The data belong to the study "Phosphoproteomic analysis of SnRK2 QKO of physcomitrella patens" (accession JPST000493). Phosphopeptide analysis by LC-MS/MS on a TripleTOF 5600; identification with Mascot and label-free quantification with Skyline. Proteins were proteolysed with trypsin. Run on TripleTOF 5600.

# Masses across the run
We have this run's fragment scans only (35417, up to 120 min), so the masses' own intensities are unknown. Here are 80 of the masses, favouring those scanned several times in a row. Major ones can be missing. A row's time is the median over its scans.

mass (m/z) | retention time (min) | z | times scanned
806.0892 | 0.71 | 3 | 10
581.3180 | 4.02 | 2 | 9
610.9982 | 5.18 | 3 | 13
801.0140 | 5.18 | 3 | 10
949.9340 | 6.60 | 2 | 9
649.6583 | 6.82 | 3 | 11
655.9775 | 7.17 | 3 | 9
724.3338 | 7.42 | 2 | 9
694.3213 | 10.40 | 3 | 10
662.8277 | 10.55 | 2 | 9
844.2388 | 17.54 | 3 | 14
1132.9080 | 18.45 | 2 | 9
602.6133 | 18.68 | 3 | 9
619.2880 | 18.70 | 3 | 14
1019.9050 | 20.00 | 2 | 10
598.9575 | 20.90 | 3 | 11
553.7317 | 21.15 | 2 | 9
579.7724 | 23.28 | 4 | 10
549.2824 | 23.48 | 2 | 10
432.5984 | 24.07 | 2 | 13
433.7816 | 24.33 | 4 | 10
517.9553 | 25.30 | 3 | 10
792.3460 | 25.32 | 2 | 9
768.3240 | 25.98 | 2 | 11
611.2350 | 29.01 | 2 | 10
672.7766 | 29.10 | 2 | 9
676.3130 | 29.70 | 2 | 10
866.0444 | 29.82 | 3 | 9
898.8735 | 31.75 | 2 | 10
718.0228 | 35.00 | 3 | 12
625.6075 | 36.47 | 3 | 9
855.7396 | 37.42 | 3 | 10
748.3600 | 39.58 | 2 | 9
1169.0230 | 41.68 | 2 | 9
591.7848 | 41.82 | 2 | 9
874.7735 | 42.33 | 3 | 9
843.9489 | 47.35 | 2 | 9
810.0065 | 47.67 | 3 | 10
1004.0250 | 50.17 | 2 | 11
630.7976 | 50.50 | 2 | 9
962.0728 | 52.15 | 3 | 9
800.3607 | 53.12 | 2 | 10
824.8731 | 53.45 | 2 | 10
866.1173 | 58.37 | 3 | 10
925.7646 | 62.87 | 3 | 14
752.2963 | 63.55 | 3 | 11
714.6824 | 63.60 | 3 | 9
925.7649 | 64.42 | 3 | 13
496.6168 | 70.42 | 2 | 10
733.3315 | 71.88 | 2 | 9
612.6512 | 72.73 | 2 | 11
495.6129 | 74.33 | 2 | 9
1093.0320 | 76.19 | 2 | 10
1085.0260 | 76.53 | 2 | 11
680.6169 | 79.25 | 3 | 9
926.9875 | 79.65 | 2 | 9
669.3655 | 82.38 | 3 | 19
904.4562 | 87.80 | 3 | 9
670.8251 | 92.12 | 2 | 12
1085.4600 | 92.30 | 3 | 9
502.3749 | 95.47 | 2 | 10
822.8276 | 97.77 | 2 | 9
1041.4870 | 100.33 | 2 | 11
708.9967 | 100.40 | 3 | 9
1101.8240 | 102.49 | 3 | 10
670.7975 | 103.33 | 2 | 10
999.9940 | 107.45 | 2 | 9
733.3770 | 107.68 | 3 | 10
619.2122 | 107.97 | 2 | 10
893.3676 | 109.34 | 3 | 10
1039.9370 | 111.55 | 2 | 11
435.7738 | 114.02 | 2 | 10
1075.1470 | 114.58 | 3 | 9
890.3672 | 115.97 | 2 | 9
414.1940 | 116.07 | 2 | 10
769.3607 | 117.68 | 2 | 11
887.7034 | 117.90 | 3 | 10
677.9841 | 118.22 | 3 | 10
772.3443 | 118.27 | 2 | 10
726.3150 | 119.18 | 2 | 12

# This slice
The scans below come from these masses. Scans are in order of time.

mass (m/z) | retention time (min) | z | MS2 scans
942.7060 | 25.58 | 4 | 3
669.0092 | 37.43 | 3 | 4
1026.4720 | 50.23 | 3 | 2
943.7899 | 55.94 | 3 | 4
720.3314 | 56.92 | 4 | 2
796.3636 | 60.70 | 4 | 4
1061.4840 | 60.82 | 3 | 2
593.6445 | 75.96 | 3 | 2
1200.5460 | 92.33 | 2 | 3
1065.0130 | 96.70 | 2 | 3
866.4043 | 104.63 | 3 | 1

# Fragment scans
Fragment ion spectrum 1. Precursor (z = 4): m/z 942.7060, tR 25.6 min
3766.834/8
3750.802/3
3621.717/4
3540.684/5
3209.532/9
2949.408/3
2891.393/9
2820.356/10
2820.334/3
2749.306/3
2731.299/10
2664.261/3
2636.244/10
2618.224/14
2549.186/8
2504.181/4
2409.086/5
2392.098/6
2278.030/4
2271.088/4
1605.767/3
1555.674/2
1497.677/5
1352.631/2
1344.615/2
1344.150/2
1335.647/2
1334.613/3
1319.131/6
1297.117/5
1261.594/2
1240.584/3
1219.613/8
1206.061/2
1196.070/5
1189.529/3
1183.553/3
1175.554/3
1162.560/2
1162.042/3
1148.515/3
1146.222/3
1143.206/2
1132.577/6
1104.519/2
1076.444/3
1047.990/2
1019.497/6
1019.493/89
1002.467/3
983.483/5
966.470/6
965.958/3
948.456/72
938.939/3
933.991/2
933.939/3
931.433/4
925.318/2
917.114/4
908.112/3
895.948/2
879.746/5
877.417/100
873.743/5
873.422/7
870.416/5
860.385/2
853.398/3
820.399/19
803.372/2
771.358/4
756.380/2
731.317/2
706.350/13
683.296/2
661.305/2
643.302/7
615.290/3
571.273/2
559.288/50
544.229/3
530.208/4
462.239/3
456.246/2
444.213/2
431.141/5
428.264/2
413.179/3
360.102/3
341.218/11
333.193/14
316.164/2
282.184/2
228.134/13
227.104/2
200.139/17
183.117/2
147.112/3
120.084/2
Candidate: NLLDDEAVLVGGANHSHATQDLYDSIAAGNFPEWK
How sure: near certain, 99%
Ion assignments: 877.42 [y7]; 1019.49 [y9]; 948.46 [y8]; 559.29 [y4]; 820.40 [y6]; 200.14 [a2]; 2618.22 [b25-18]; 333.19 [y2]; 228.13 [b2]; 706.35 [y5]; 341.22 [b3]; 2636.24 [b25]; 2731.30 [b26-18]; 3209.53 [b31]; 2891.39 [b28]; 1219.61 [y11]; 2549.19 [b24]; 966.47 [b9-17]; 1132.58 [y10]; 983.48 [b29^3+]; 870.42 [b8]; 3540.68 [y33]; 1497.68 [y13]; 431.14 [DDEA internal]; 917.11 [b26^3+]; 771.36 [b7]; 931.43 [y8-17]; 3621.72 [b34]; 2271.09 [b22]; 1002.47 [y9-17]; 853.40 [b8-17]; 2820.33 [b27]; 1334.61 [y12]; 1605.77 [b16]; 147.11 [y1]; 462.24 [y3]; 360.10 [DDE internal]; 2749.31 [b26]; 413.18 [PEW internal]; 860.39 [y7-17]; 456.25 [b4]; 227.10 [PE internal]; 1143.21 [y32^3+]; 683.30 [b6-17]; 571.27 [b5]; 803.37 [y6-17]; 316.16 [y2-17]

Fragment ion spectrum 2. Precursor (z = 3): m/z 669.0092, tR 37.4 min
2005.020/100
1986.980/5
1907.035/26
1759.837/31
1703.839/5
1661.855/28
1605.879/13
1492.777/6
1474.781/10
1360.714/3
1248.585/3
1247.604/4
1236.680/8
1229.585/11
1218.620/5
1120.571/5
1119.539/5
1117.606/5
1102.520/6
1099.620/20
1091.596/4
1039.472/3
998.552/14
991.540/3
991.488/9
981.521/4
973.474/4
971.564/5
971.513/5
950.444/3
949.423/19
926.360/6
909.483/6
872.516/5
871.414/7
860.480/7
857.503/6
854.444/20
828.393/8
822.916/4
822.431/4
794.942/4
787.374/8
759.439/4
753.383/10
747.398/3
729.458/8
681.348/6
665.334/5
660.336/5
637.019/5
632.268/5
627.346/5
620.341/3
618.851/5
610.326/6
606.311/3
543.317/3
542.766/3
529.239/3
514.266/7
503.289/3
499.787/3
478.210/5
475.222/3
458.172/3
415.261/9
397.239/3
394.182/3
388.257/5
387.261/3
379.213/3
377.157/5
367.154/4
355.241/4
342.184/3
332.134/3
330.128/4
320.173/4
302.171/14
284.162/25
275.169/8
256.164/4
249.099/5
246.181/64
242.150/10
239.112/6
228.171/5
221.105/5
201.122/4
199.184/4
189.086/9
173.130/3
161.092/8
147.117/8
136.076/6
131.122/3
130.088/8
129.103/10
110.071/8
Candidate: TSILQQHTGS(ph)LRELDVK
How sure: near certain, 99%
Ion assignments: 2005.02 [parent]; 246.18 [y2]; 1759.84 [b15]; 1661.86 [b15-98]; 284.16 [b3-18]; 1099.62 [y10-98]; 302.17 [b3]; 998.55 [y9-98]; 1605.88 [y14-98]; 129.10 [y1-18]; 415.26 [b4]; 189.09 [b2]; 130.09 [y1-17]; 1236.68 [y11-98]; 787.37 [y13-17^2+]; 110.07 [imm H]; 161.09 [a2]; 871.41 [b15-18^2+]; 514.27 [RELD internal]; 909.48 [b8]; 1492.78 [y13-98]; 1703.84 [y14]; 228.17 [y2-18]; 872.52 [y7]; 759.44 [y6]; 822.92 [b14^2+]; 397.24 [b4-18]; 606.31 [y15^3+]; 499.79 [y9-98^2+]; 387.26 [a4]; 394.18 [QQH internal]; 543.32 [b5]
Further peaks fit a co-eluting peptide: SDYNGALIDIGAK, 2+, precursor 668.84. Ions: 275.17 [y3]; 388.26 [y4]; 857.50 [y9]; 949.42 [b9]

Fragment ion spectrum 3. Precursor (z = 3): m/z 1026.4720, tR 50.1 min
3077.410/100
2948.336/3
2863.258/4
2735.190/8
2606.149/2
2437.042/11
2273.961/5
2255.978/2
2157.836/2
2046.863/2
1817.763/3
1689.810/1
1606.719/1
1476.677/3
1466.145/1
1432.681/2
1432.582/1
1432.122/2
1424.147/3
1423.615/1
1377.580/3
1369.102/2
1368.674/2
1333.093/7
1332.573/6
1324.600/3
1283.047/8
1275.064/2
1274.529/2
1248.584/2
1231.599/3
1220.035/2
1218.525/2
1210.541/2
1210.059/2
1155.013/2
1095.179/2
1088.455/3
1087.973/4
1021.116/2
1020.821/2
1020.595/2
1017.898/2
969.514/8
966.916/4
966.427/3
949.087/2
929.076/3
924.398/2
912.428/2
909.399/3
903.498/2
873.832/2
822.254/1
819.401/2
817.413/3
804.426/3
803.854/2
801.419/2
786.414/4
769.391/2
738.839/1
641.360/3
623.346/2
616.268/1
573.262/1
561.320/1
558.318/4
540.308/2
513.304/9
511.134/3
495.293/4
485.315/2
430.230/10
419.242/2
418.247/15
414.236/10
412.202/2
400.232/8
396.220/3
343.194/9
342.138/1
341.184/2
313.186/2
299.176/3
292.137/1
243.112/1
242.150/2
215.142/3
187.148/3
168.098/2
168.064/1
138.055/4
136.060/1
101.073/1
Candidate: TLQAVQYVQDNPDEVC(gsh)PAGWKPGEK
How sure: very likely, 90%
Ion assignments: 3077.41 [parent]; 2437.04 [y19]; 430.23 [y4]; 414.24 [b4]; 513.30 [b5]; 343.19 [b3]; 969.51 [y9]; 1283.05 [y20^2+]; 2735.19 [y22]; 1332.57 [y21^2+]; 2273.96 [y18]; 786.41 [b7-18]; 2863.26 [y23]; 558.32 [y5]; 1087.97 [y17^2+]; 495.29 [b5-18]; 1476.68 [y11]; 641.36 [b6]; 187.15 [a2]; 215.14 [b2]; 804.43 [b7]; 909.40 [y14^2+]; 966.43 [y15^2+]; 396.22 [b4-18]; 1377.58 [y10]; 1324.60 [b21^2+]; 1817.76 [y14]; 801.42 [y7]; 1274.53 [y20-17^2+]; 1432.12 [y23^2+]; 2046.86 [y16]; 903.50 [b8]; 623.35 [b6-18]; 313.19 [LQA internal]; 2255.98 [y18-18]; 540.31 [y5-18]; 738.84 [y11^2+]; 1423.62 [y23-17^2+]; 1466.15 [b24^2+]

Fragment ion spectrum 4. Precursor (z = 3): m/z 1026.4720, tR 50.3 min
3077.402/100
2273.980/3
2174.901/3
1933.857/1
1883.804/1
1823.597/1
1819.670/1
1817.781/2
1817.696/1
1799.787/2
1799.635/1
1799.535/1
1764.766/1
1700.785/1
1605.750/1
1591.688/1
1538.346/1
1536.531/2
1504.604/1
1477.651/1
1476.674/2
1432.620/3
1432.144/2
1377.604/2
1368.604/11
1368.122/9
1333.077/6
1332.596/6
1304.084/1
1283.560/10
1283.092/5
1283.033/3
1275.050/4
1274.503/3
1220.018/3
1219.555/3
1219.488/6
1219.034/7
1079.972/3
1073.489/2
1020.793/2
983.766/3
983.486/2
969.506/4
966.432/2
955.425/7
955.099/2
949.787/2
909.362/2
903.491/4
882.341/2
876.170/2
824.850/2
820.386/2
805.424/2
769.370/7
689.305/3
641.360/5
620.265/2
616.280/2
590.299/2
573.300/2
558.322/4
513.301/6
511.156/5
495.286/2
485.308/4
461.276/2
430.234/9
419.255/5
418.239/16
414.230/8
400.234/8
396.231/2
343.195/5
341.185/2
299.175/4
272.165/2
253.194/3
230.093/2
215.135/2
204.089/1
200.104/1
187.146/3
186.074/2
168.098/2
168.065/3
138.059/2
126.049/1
The same precursor as scan 3 and at about the same time. The peaks in common include scan 3's y10, y11, y14, y15^2+, y18, y20^2+, y21^2+ and y23^2+.
Candidate: TLQAVQYVQDNPDEVC(gsh)PAGWKPGEK
How sure: very likely, 90%
Ion assignments: 3077.40 [parent]; 430.23 [y4]; 1368.12 [y22^2+]; 414.23 [b4]; 1219.03 [y19^2+]; 513.30 [b5]; 1332.60 [y21^2+]; 641.36 [b6]; 343.20 [b3]; 969.51 [y9]; 558.32 [y5]; 903.49 [b8]; 485.31 [a5]; 2273.98 [y18]; 2174.90 [y17]; 1283.03 [y20^2+]; 187.15 [a2]; 689.31 [y10^2+]; 215.14 [b2]; 1020.79 [parent-17^3+]; 1377.60 [y10]; 396.23 [b4-18]; 495.29 [b5-18]; 966.43 [y15^2+]; 1817.78 [y14]; 1432.14 [y23^2+]; 1476.67 [y11]; 1799.79 [y14-18]; 1700.79 [b15]

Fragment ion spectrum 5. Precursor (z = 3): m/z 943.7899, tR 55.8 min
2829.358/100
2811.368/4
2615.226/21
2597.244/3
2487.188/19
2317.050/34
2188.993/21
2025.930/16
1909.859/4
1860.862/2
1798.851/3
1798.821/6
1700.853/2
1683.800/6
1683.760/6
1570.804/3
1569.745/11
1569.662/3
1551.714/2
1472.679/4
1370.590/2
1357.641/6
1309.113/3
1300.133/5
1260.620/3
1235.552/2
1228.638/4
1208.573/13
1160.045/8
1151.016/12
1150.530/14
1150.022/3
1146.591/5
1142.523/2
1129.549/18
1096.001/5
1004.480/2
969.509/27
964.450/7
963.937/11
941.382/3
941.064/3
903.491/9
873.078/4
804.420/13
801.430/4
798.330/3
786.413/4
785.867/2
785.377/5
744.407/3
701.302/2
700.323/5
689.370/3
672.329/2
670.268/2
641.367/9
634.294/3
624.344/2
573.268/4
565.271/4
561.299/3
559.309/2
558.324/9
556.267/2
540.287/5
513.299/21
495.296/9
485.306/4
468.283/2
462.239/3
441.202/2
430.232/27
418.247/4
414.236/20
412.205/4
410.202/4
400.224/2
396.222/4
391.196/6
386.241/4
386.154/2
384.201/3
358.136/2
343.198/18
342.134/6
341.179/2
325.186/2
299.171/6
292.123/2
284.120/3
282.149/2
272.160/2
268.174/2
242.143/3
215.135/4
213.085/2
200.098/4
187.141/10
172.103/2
Against scan 3, the neutral mass is about 248.05 Da lighter. Shared peaks include scan 3's b5, b6, b7, b8, y4, y5, y7 and y9. Moved by the same mass, divided by the ion's charge: that scan's y10 to 1129.55, y11 to 1228.64, y14 to 1569.75, y14^2+ to 785.38, y16 to 1798.82.
Candidate: TLQAVQYVQDNPDEVC(cam)PAGWKPGEK
How sure: near certain, 99%
Ion assignments: 2829.36 [parent]; 2317.05 [y20]; 430.23 [y4]; 969.51 [y9]; 2188.99 [y19]; 513.30 [b5]; 2615.23 [y23]; 414.24 [b4]; 2487.19 [y22]; 343.20 [b3]; 1129.55 [y10]; 2025.93 [y18]; 1150.53 [y20-17^2+]; 1208.57 [y21^2+]; 804.42 [b7]; 1569.75 [y14]; 963.94 [y17^2+]; 187.14 [a2]; 641.37 [b6]; 495.30 [b5-18]; 903.49 [b8]; 558.32 [y5]; 1798.82 [y16]; 1683.76 [y15]; 391.20 [VQY internal]; 1683.80 [b15-17]; 299.17 [QAV internal]; 1357.64 [y12]; 1146.59 [b10]; 785.38 [y14^2+]; 215.14 [b2]; 485.31 [a5]; 396.22 [b4-18]; 786.41 [b7-18]; 801.43 [y7]; 1472.68 [b13]; 565.27 [y10^2+]; 1228.64 [y11]; 386.24 [a4]; 1909.86 [y17-17]; 1260.62 [b11]; 744.41 [y6]; 2597.24 [y23-18]; 1150.02 [y20-18^2+]; 462.24 [AVQY internal]; 358.14 [QDN internal]; 325.19 [b3-18]; 441.20 [PDEV internal]; 1004.48 [y18-18^2+]; 1551.71 [y14-18]; 556.27 [y10-18^2+]; 624.34 [b6-17]; 1235.55 [y22-17^2+]; 1860.86 [b16]

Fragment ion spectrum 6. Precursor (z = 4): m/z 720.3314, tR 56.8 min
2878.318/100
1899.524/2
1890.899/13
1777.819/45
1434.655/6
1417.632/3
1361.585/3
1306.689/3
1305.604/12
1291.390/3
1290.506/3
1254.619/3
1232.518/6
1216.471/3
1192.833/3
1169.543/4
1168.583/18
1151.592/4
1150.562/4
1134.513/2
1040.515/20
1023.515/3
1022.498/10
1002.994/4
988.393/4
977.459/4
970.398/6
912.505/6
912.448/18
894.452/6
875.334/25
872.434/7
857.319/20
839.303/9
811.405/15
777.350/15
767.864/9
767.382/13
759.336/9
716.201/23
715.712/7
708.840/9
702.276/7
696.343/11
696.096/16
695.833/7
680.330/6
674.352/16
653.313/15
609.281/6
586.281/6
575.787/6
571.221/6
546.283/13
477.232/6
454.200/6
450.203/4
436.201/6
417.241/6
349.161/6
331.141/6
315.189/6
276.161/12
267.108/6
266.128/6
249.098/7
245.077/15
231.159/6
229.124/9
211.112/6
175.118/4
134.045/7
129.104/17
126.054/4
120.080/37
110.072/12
Candidate: KFSGGS(ph)GSSILDEVEHQQTHQELER
How sure: toss-up, 40%
Alternative assignments: KFS(ph)GGSGSSILDEVEHQQTHQELER - long shot, 35%; KFSGGSGS(ph)SILDEVEHQQTHQELER - long shot, 15%; KFSGGSGSS(ph)ILDEVEHQQTHQELER - long shot, 5%
Ion assignments for the leading candidate: 1777.82 [y14]; 120.08 [imm F]; 875.33 [b9]; 857.32 [b9-18]; 1040.52 [y8]; 912.45 [y7]; 1168.58 [y9]; 674.35 [y5]; 777.35 [b9-98]; 811.41 [y6]; 245.08 [DE internal]; 653.31 [y10^2+]; 1890.90 [y15]; 546.28 [y4]; 767.38 [y12^2+]; 110.07 [imm H]; 1305.60 [y10]; 1022.50 [y8-18]; 708.84 [y11-18^2+]; 695.83 [parent-98^4+]; 249.10 [EH-18 internal]; 1434.66 [y11]; 267.11 [EH internal]; 417.24 [y3]; 575.79 [y9-18^2+]; 894.45 [y7-18]; 970.40 [b10-18]; 175.12 [y1]; 1150.56 [y9-18]; 1417.63 [y11-17]

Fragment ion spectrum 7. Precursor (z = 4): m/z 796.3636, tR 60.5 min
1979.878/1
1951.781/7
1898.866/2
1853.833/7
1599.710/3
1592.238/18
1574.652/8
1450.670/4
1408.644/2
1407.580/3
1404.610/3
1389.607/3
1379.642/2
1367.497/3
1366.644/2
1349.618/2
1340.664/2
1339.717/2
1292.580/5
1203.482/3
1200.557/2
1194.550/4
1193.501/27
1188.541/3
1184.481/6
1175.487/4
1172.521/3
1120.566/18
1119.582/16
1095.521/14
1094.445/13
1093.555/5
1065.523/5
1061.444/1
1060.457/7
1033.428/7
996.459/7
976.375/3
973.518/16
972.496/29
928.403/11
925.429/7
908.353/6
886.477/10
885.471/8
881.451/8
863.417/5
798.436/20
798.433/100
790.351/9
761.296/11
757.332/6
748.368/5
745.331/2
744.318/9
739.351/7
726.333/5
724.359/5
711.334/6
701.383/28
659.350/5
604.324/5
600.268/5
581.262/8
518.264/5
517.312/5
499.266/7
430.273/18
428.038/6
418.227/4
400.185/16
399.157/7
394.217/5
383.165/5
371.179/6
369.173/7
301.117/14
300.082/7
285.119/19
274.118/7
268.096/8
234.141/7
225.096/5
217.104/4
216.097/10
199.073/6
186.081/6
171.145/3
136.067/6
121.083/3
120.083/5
Candidate: SQS(ph)FGGGGGGATVHSHAFNNLFSSPPSSPVSK
How sure: likely, 70%
Alternative assignments: SQSFGGGGGGATVHS(ph)HAFNNLFSSPPSSPVSK - long shot, 10%; SQSFGGGGGGAT(ph)VHSHAFNNLFSSPPSSPVSK - long shot, 5%; another sequence or form - long shot, 15%
Ion assignments for the leading candidate: 972.50 [y10]; 701.38 [y7]; 798.44 [y8]; 285.12 [b3-98]; 430.27 [y4]; 1120.57 [y21^2+]; 1119.58 [y11]; 216.10 [b2]; 885.47 [y9]; 234.14 [y2]; 1184.48 [b24-17^2+]; 199.07 [b2-17]; 604.32 [y6]; 120.08 [imm F]

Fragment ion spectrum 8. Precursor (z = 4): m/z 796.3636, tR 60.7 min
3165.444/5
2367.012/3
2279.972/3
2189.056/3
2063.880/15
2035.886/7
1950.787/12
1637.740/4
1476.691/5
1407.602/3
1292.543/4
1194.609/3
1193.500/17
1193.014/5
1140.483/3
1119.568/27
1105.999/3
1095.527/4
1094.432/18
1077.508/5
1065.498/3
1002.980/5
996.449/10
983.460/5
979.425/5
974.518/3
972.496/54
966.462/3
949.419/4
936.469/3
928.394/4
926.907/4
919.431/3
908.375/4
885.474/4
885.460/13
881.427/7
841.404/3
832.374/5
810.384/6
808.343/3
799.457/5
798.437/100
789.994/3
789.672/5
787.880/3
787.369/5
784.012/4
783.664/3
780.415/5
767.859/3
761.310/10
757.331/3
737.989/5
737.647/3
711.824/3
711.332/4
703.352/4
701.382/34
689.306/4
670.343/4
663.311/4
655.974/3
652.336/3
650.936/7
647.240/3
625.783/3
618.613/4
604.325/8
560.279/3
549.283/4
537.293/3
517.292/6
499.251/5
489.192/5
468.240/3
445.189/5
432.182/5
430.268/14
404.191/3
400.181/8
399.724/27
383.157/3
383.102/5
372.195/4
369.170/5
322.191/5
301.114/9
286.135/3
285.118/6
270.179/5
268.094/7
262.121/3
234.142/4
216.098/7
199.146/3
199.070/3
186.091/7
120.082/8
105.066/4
Candidate: SQS(ph)FGGGGGGATVHSHAFNNLFSSPPSSPVSK
How sure: likely, 75%
Alternative assignments: SQSFGGGGGGATVHS(ph)HAFNNLFSSPPSSPVSK - long shot, 5%; another sequence or form - long shot, 20%
Ion assignments for the leading candidate: 798.44 [y8]; 972.50 [y10]; 701.38 [y7]; 1119.57 [y11]; 399.72 [y8^2+]; 2063.88 [b21]; 430.27 [y4]; 1950.79 [b20]; 120.08 [imm F]; 604.33 [y6]; 216.10 [b2]; 650.94 [b20^3+]; 2035.89 [a21]; 285.12 [b3-98]; 517.29 [y5]; 780.42 [y8-18]; 383.10 [b3]; 432.18 [b4-98]; 983.46 [b21-98^2+]; 1193.01 [b24^2+]; 926.91 [b20-98^2+]; 885.47 [y9]; 234.14 [y2]; 737.65 [b22^3+]; 199.07 [b2-17]; 1140.48 [b23-18^2+]; 2279.97 [b23-18]; 2367.01 [b24-18]; 262.12 [FN internal]; 560.28 [y11^2+]

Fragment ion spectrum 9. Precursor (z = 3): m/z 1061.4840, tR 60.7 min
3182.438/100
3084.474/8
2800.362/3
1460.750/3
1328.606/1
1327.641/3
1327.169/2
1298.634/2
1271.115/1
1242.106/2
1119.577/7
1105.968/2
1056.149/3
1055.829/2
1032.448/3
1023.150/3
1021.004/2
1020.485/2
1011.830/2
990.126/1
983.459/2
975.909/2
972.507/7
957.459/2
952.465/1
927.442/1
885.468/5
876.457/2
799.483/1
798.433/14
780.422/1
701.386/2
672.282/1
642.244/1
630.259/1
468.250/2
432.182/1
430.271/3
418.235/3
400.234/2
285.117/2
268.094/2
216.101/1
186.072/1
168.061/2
Candidate: SQS(ph)FGGGGGGATVHSHAFNNLFSSPPSSPVSK
How sure: likely, 75%
Alternative assignments: S(ph)QSFGGGGGGATVHSHAFNNLFSSPPSSPVSK - long shot, 10%
Ion assignments for the leading candidate: 3182.44 [parent]; 798.43 [y8]; 1119.58 [y11]; 972.51 [y10]; 885.47 [y9]; 430.27 [y4]; 1032.45 [b21^2+]; 1460.75 [y14]; 2800.36 [y29]; 285.12 [b3-98]; 1055.83 [parent-17^3+]; 1298.63 [y27^2+]; 983.46 [b21-98^2+]; 1020.49 [y19^2+]; 1327.17 [y28^2+]; 468.25 [PSSPV internal]; 701.39 [y7]; 1105.97 [b22^2+]; 975.91 [b20^2+]; 216.10 [b2]; 432.18 [b4-98]; 780.42 [y8-18]

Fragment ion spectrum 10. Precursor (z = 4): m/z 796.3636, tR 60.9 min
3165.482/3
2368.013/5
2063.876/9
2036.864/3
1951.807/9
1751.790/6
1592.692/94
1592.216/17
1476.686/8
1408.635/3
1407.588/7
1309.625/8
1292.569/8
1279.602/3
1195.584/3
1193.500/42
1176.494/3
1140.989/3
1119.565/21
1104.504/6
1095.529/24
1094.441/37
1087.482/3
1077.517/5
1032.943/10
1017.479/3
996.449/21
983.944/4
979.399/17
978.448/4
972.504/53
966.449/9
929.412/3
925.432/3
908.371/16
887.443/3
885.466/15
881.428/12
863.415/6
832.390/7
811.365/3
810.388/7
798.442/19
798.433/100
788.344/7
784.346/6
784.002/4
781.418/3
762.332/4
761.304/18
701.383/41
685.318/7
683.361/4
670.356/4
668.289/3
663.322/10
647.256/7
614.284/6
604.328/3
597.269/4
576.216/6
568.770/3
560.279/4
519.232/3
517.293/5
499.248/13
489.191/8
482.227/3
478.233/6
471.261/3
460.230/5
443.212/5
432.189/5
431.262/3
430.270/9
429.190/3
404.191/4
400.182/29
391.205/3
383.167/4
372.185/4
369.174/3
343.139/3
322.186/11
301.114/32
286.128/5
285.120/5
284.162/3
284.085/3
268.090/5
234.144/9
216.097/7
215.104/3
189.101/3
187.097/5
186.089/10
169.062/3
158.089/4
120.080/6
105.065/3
Candidate: SQS(ph)FGGGGGGATVHSHAFNNLFSSPPSSPVSK
How sure: likely, 70%
Alternative assignments: S(ph)QSFGGGGGGATVHSHAFNNLFSSPPSSPVSK - long shot, 15%; another sequence or form - long shot, 15%
Ion assignments for the leading candidate: 798.43 [y8]; 972.50 [y10]; 701.38 [y7]; 1119.57 [y11]; 885.47 [y9]; 186.09 [GGA internal]; 2063.88 [b21]; 430.27 [y4]; 234.14 [y2]; 216.10 [b2]; 120.08 [imm F]; 478.23 [y10-17^2+]; 285.12 [b3-98]; 432.19 [b4-98]; 517.29 [y5]; 560.28 [y11^2+]; 683.36 [y7-18]; 369.17 [SSPP internal]; 391.21 [y8-17^2+]; 604.33 [y6]; 781.42 [y8-17]; 1140.99 [b23-17^2+]; 284.16 [SPV internal]

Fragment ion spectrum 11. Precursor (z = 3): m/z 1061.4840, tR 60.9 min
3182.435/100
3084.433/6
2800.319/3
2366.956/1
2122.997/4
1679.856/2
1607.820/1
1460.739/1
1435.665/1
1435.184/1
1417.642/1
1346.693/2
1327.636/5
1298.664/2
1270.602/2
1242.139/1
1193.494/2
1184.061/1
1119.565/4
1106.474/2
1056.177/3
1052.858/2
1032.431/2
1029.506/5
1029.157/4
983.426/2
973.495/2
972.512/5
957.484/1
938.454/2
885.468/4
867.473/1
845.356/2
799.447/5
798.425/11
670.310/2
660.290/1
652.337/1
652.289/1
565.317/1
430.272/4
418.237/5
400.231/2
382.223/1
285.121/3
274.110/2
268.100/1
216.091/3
Candidate: SQS(ph)FGGGGGGATVHSHAFNNLFSSPPSSPVSK
How sure: toss-up, 45%
Alternative assignments: S(ph)QSFGGGGGGATVHSHAFNNLFSSPPSSPVSK - long shot, 20%; SQSFGGGGGGATVHS(ph)HAFNNLFSSPPSSPVSK - long shot, 15%; SQSFGGGGGGAT(ph)VHSHAFNNLFSSPPSSPVSK - long shot, 10%
Ion assignments for the leading candidate: 3182.44 [parent]; 798.43 [y8]; 972.51 [y10]; 885.47 [y9]; 430.27 [y4]; 1119.57 [y11]; 285.12 [b3-98]; 2800.32 [y29]; 1032.43 [b21^2+]; 1346.69 [y13]; 845.36 [b11-98]; 867.47 [y9-18]; 1435.18 [y30-98^2+]; 1460.74 [y14]; 1607.82 [y15]; 2366.96 [b24-18]

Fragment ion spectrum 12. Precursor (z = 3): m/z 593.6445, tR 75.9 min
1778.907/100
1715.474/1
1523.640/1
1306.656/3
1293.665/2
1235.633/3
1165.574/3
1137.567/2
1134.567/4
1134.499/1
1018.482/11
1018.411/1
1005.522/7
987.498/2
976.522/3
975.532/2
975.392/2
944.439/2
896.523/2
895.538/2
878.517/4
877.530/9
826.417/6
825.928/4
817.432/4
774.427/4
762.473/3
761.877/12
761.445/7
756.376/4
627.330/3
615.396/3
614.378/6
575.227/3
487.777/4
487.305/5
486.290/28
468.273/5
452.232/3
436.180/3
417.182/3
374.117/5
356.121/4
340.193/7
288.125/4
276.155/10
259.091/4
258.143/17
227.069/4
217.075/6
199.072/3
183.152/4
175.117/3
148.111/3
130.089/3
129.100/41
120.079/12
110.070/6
Candidate: KKTDATEEDFKPIEK
How sure: near certain, 99%
Ion assignments: 1778.91 [parent]; 129.10 [b2^2+]; 486.29 [y4]; 258.14 [y2-18]; 120.08 [imm F]; 761.88 [y13^2+]; 1018.48 [b9]; 276.16 [y2]; 761.45 [y6]; 1005.52 [y8]; 614.38 [y5]; 374.12 [EED internal]; 468.27 [y4-18]; 756.38 [b7-18]; 825.93 [y14^2+]; 259.09 [EE internal]; 1134.57 [y9]; 130.09 [y1-17]; 452.23 [b8^2+]; 1306.66 [y11]; 1235.63 [y10]; 987.50 [y8-18]

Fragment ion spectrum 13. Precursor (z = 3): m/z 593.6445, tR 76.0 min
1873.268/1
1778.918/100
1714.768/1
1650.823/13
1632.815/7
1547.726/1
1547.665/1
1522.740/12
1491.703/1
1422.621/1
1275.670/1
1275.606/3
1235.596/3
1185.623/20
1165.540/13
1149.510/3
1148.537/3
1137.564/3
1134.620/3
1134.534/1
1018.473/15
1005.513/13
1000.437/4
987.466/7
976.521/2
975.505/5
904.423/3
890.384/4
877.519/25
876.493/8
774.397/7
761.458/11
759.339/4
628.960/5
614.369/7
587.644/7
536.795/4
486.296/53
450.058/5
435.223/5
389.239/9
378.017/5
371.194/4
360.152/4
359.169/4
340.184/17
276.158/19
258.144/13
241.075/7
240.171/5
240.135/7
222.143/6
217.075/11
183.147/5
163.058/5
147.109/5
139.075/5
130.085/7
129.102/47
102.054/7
The same precursor as scan 12 and at about the same time. Shared peaks include that scan's b2^2+, b9, y2, y4, y6 and y8.
Candidate: KKTDATEEDFKPIEK
How sure: near certain, 99%
Ion assignments: 1778.92 [parent]; 486.30 [y4]; 129.10 [b2^2+]; 276.16 [y2]; 1018.47 [b9]; 258.14 [y2-18]; 1165.54 [b10]; 1650.82 [y14]; 1005.51 [y8]; 1522.74 [y13]; 761.46 [y6]; 389.24 [y3]; 876.49 [y7]; 774.40 [b7]; 102.05 [imm E]; 130.09 [y1-17]; 587.64 [parent-18^3+]; 1632.82 [b14]; 240.17 [b2-17]; 1235.60 [y10]; 1275.61 [b11-18]

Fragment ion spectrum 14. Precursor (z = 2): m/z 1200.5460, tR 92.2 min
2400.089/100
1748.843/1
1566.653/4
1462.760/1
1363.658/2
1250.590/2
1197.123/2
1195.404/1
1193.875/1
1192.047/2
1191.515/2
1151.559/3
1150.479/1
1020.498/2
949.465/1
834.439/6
Candidate: TPGTES(ph)PTSVITEADPNFSIEK
How sure: toss-up, 45%
Alternative assignments: T(ph)PGTESPTSVITEADPNFSIEK - long shot, 25%; TPGTESPTS(ph)VITEADPNFSIEK - long shot, 10%; another sequence or form - long shot, 20%
Ion assignments for the leading candidate: 2400.09 [parent]; 834.44 [y7]; 1566.65 [b15]; 1151.56 [parent-98^2+]; 1250.59 [y11]; 1020.50 [y9]; 1192.05 [parent-17^2+]; 1363.66 [y12]; 949.47 [y8]; 1462.76 [y13]

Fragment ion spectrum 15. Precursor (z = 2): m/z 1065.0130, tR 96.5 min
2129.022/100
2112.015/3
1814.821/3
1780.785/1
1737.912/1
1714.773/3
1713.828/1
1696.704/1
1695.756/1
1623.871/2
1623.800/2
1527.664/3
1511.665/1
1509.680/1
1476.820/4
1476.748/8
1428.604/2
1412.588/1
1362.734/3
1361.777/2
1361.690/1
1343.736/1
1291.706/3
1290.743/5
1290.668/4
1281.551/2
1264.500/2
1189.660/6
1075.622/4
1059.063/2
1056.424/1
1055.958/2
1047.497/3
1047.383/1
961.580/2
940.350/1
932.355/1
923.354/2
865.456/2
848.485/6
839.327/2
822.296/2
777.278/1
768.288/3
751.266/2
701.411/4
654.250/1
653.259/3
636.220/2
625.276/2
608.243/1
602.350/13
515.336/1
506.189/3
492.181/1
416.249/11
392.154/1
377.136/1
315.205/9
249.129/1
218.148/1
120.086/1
Candidate: FEDNFDATNNLFVSVTPAK
How sure: near certain, 99%
Ion assignments: 2129.02 [parent]; 602.35 [y6]; 416.25 [y4]; 315.21 [y3]; 1476.75 [y14]; 1189.66 [y11]; 848.49 [y8]; 701.41 [y7]; 1075.62 [y10]; 653.26 [b5]; 1814.82 [b16]; 506.19 [b4]; 1527.66 [b13]; 768.29 [b6]; 1428.60 [b12]; 1281.55 [b11]; 822.30 [b7-17]; 839.33 [b7]; 961.58 [y9]; 751.27 [b6-17]; 1264.50 [b11-17]; 636.22 [b5-17]; 923.35 [b8-17]; 1695.76 [b15-18]; 218.15 [y2]; 940.35 [b8]; 1737.91 [y16]; 1343.74 [y13-18]; 1509.68 [b13-18]

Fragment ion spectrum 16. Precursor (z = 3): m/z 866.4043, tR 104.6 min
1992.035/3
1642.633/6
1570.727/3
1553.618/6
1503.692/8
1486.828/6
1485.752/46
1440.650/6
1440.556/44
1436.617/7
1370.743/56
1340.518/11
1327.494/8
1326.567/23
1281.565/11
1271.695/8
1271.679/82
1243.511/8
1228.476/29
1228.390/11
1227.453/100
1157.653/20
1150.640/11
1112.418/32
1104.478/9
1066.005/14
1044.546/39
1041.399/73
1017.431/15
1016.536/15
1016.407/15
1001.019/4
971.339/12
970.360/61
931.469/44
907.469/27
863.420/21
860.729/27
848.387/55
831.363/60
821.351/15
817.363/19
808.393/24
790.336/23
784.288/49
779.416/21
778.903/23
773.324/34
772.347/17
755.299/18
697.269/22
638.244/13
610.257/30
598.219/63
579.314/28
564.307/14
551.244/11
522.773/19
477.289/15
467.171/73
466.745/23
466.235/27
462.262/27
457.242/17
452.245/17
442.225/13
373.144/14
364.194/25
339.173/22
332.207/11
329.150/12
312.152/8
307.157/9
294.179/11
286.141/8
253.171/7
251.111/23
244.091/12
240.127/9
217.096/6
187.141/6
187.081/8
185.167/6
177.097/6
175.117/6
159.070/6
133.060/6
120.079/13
Candidate: (ac)-AHIISHTEILNVDAADAWMC(cam)C(cam)K
How sure: near certain, 99%
Ion assignments: 1227.45 [y10]; 1271.68 [b11]; 467.17 [y3]; 1041.40 [y8]; 598.22 [y4]; 970.36 [y7]; 1370.74 [b12]; 784.29 [y5]; 1485.75 [b13]; 931.47 [b8]; 1440.56 [y12]; 1044.55 [b9]; 1112.42 [y9]; 579.31 [b10^2+]; 907.47 [b17^2+]; 466.24 [b8^2+]; 860.73 [parent-17^3+]; 364.19 [b3]; 778.90 [b14^2+]; 251.11 [b2]; 863.42 [b16-17^2+]; 1157.65 [b10]; 522.77 [b9^2+]; 477.29 [b4]; 1017.43 [y17^2+]; 564.31 [b5]; 1066.01 [b19^2+]; 442.23 [LNVD internal]; 286.14 [VDA internal]; 1553.62 [y13]

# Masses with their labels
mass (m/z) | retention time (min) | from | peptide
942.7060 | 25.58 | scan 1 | NLLDDEAVLVGGANHSHATQDLYDSIAAGNFPEWK
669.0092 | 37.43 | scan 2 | TSILQQHTGS(ph)LRELDVK
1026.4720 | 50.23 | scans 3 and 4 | TLQAVQYVQDNPDEVC(gsh)PAGWKPGEK
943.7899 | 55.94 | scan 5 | TLQAVQYVQDNPDEVC(cam)PAGWKPGEK
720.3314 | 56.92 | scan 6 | KFSGGS(ph)GSSILDEVEHQQTHQELER (site uncertain)
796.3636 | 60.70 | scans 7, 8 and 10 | SQS(ph)FGGGGGGATVHSHAFNNLFSSPPSSPVSK (site uncertain)
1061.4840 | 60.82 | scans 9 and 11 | SQS(ph)FGGGGGGATVHSHAFNNLFSSPPSSPVSK (site uncertain)
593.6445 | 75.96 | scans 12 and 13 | KKTDATEEDFKPIEK
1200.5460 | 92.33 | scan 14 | TPGTES(ph)PTSVITEADPNFSIEK (only a guess)
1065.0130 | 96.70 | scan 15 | FEDNFDATNNLFVSVTPAK
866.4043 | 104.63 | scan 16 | (ac)-AHIISHTEILNVDAADAWMC(cam)C(cam)K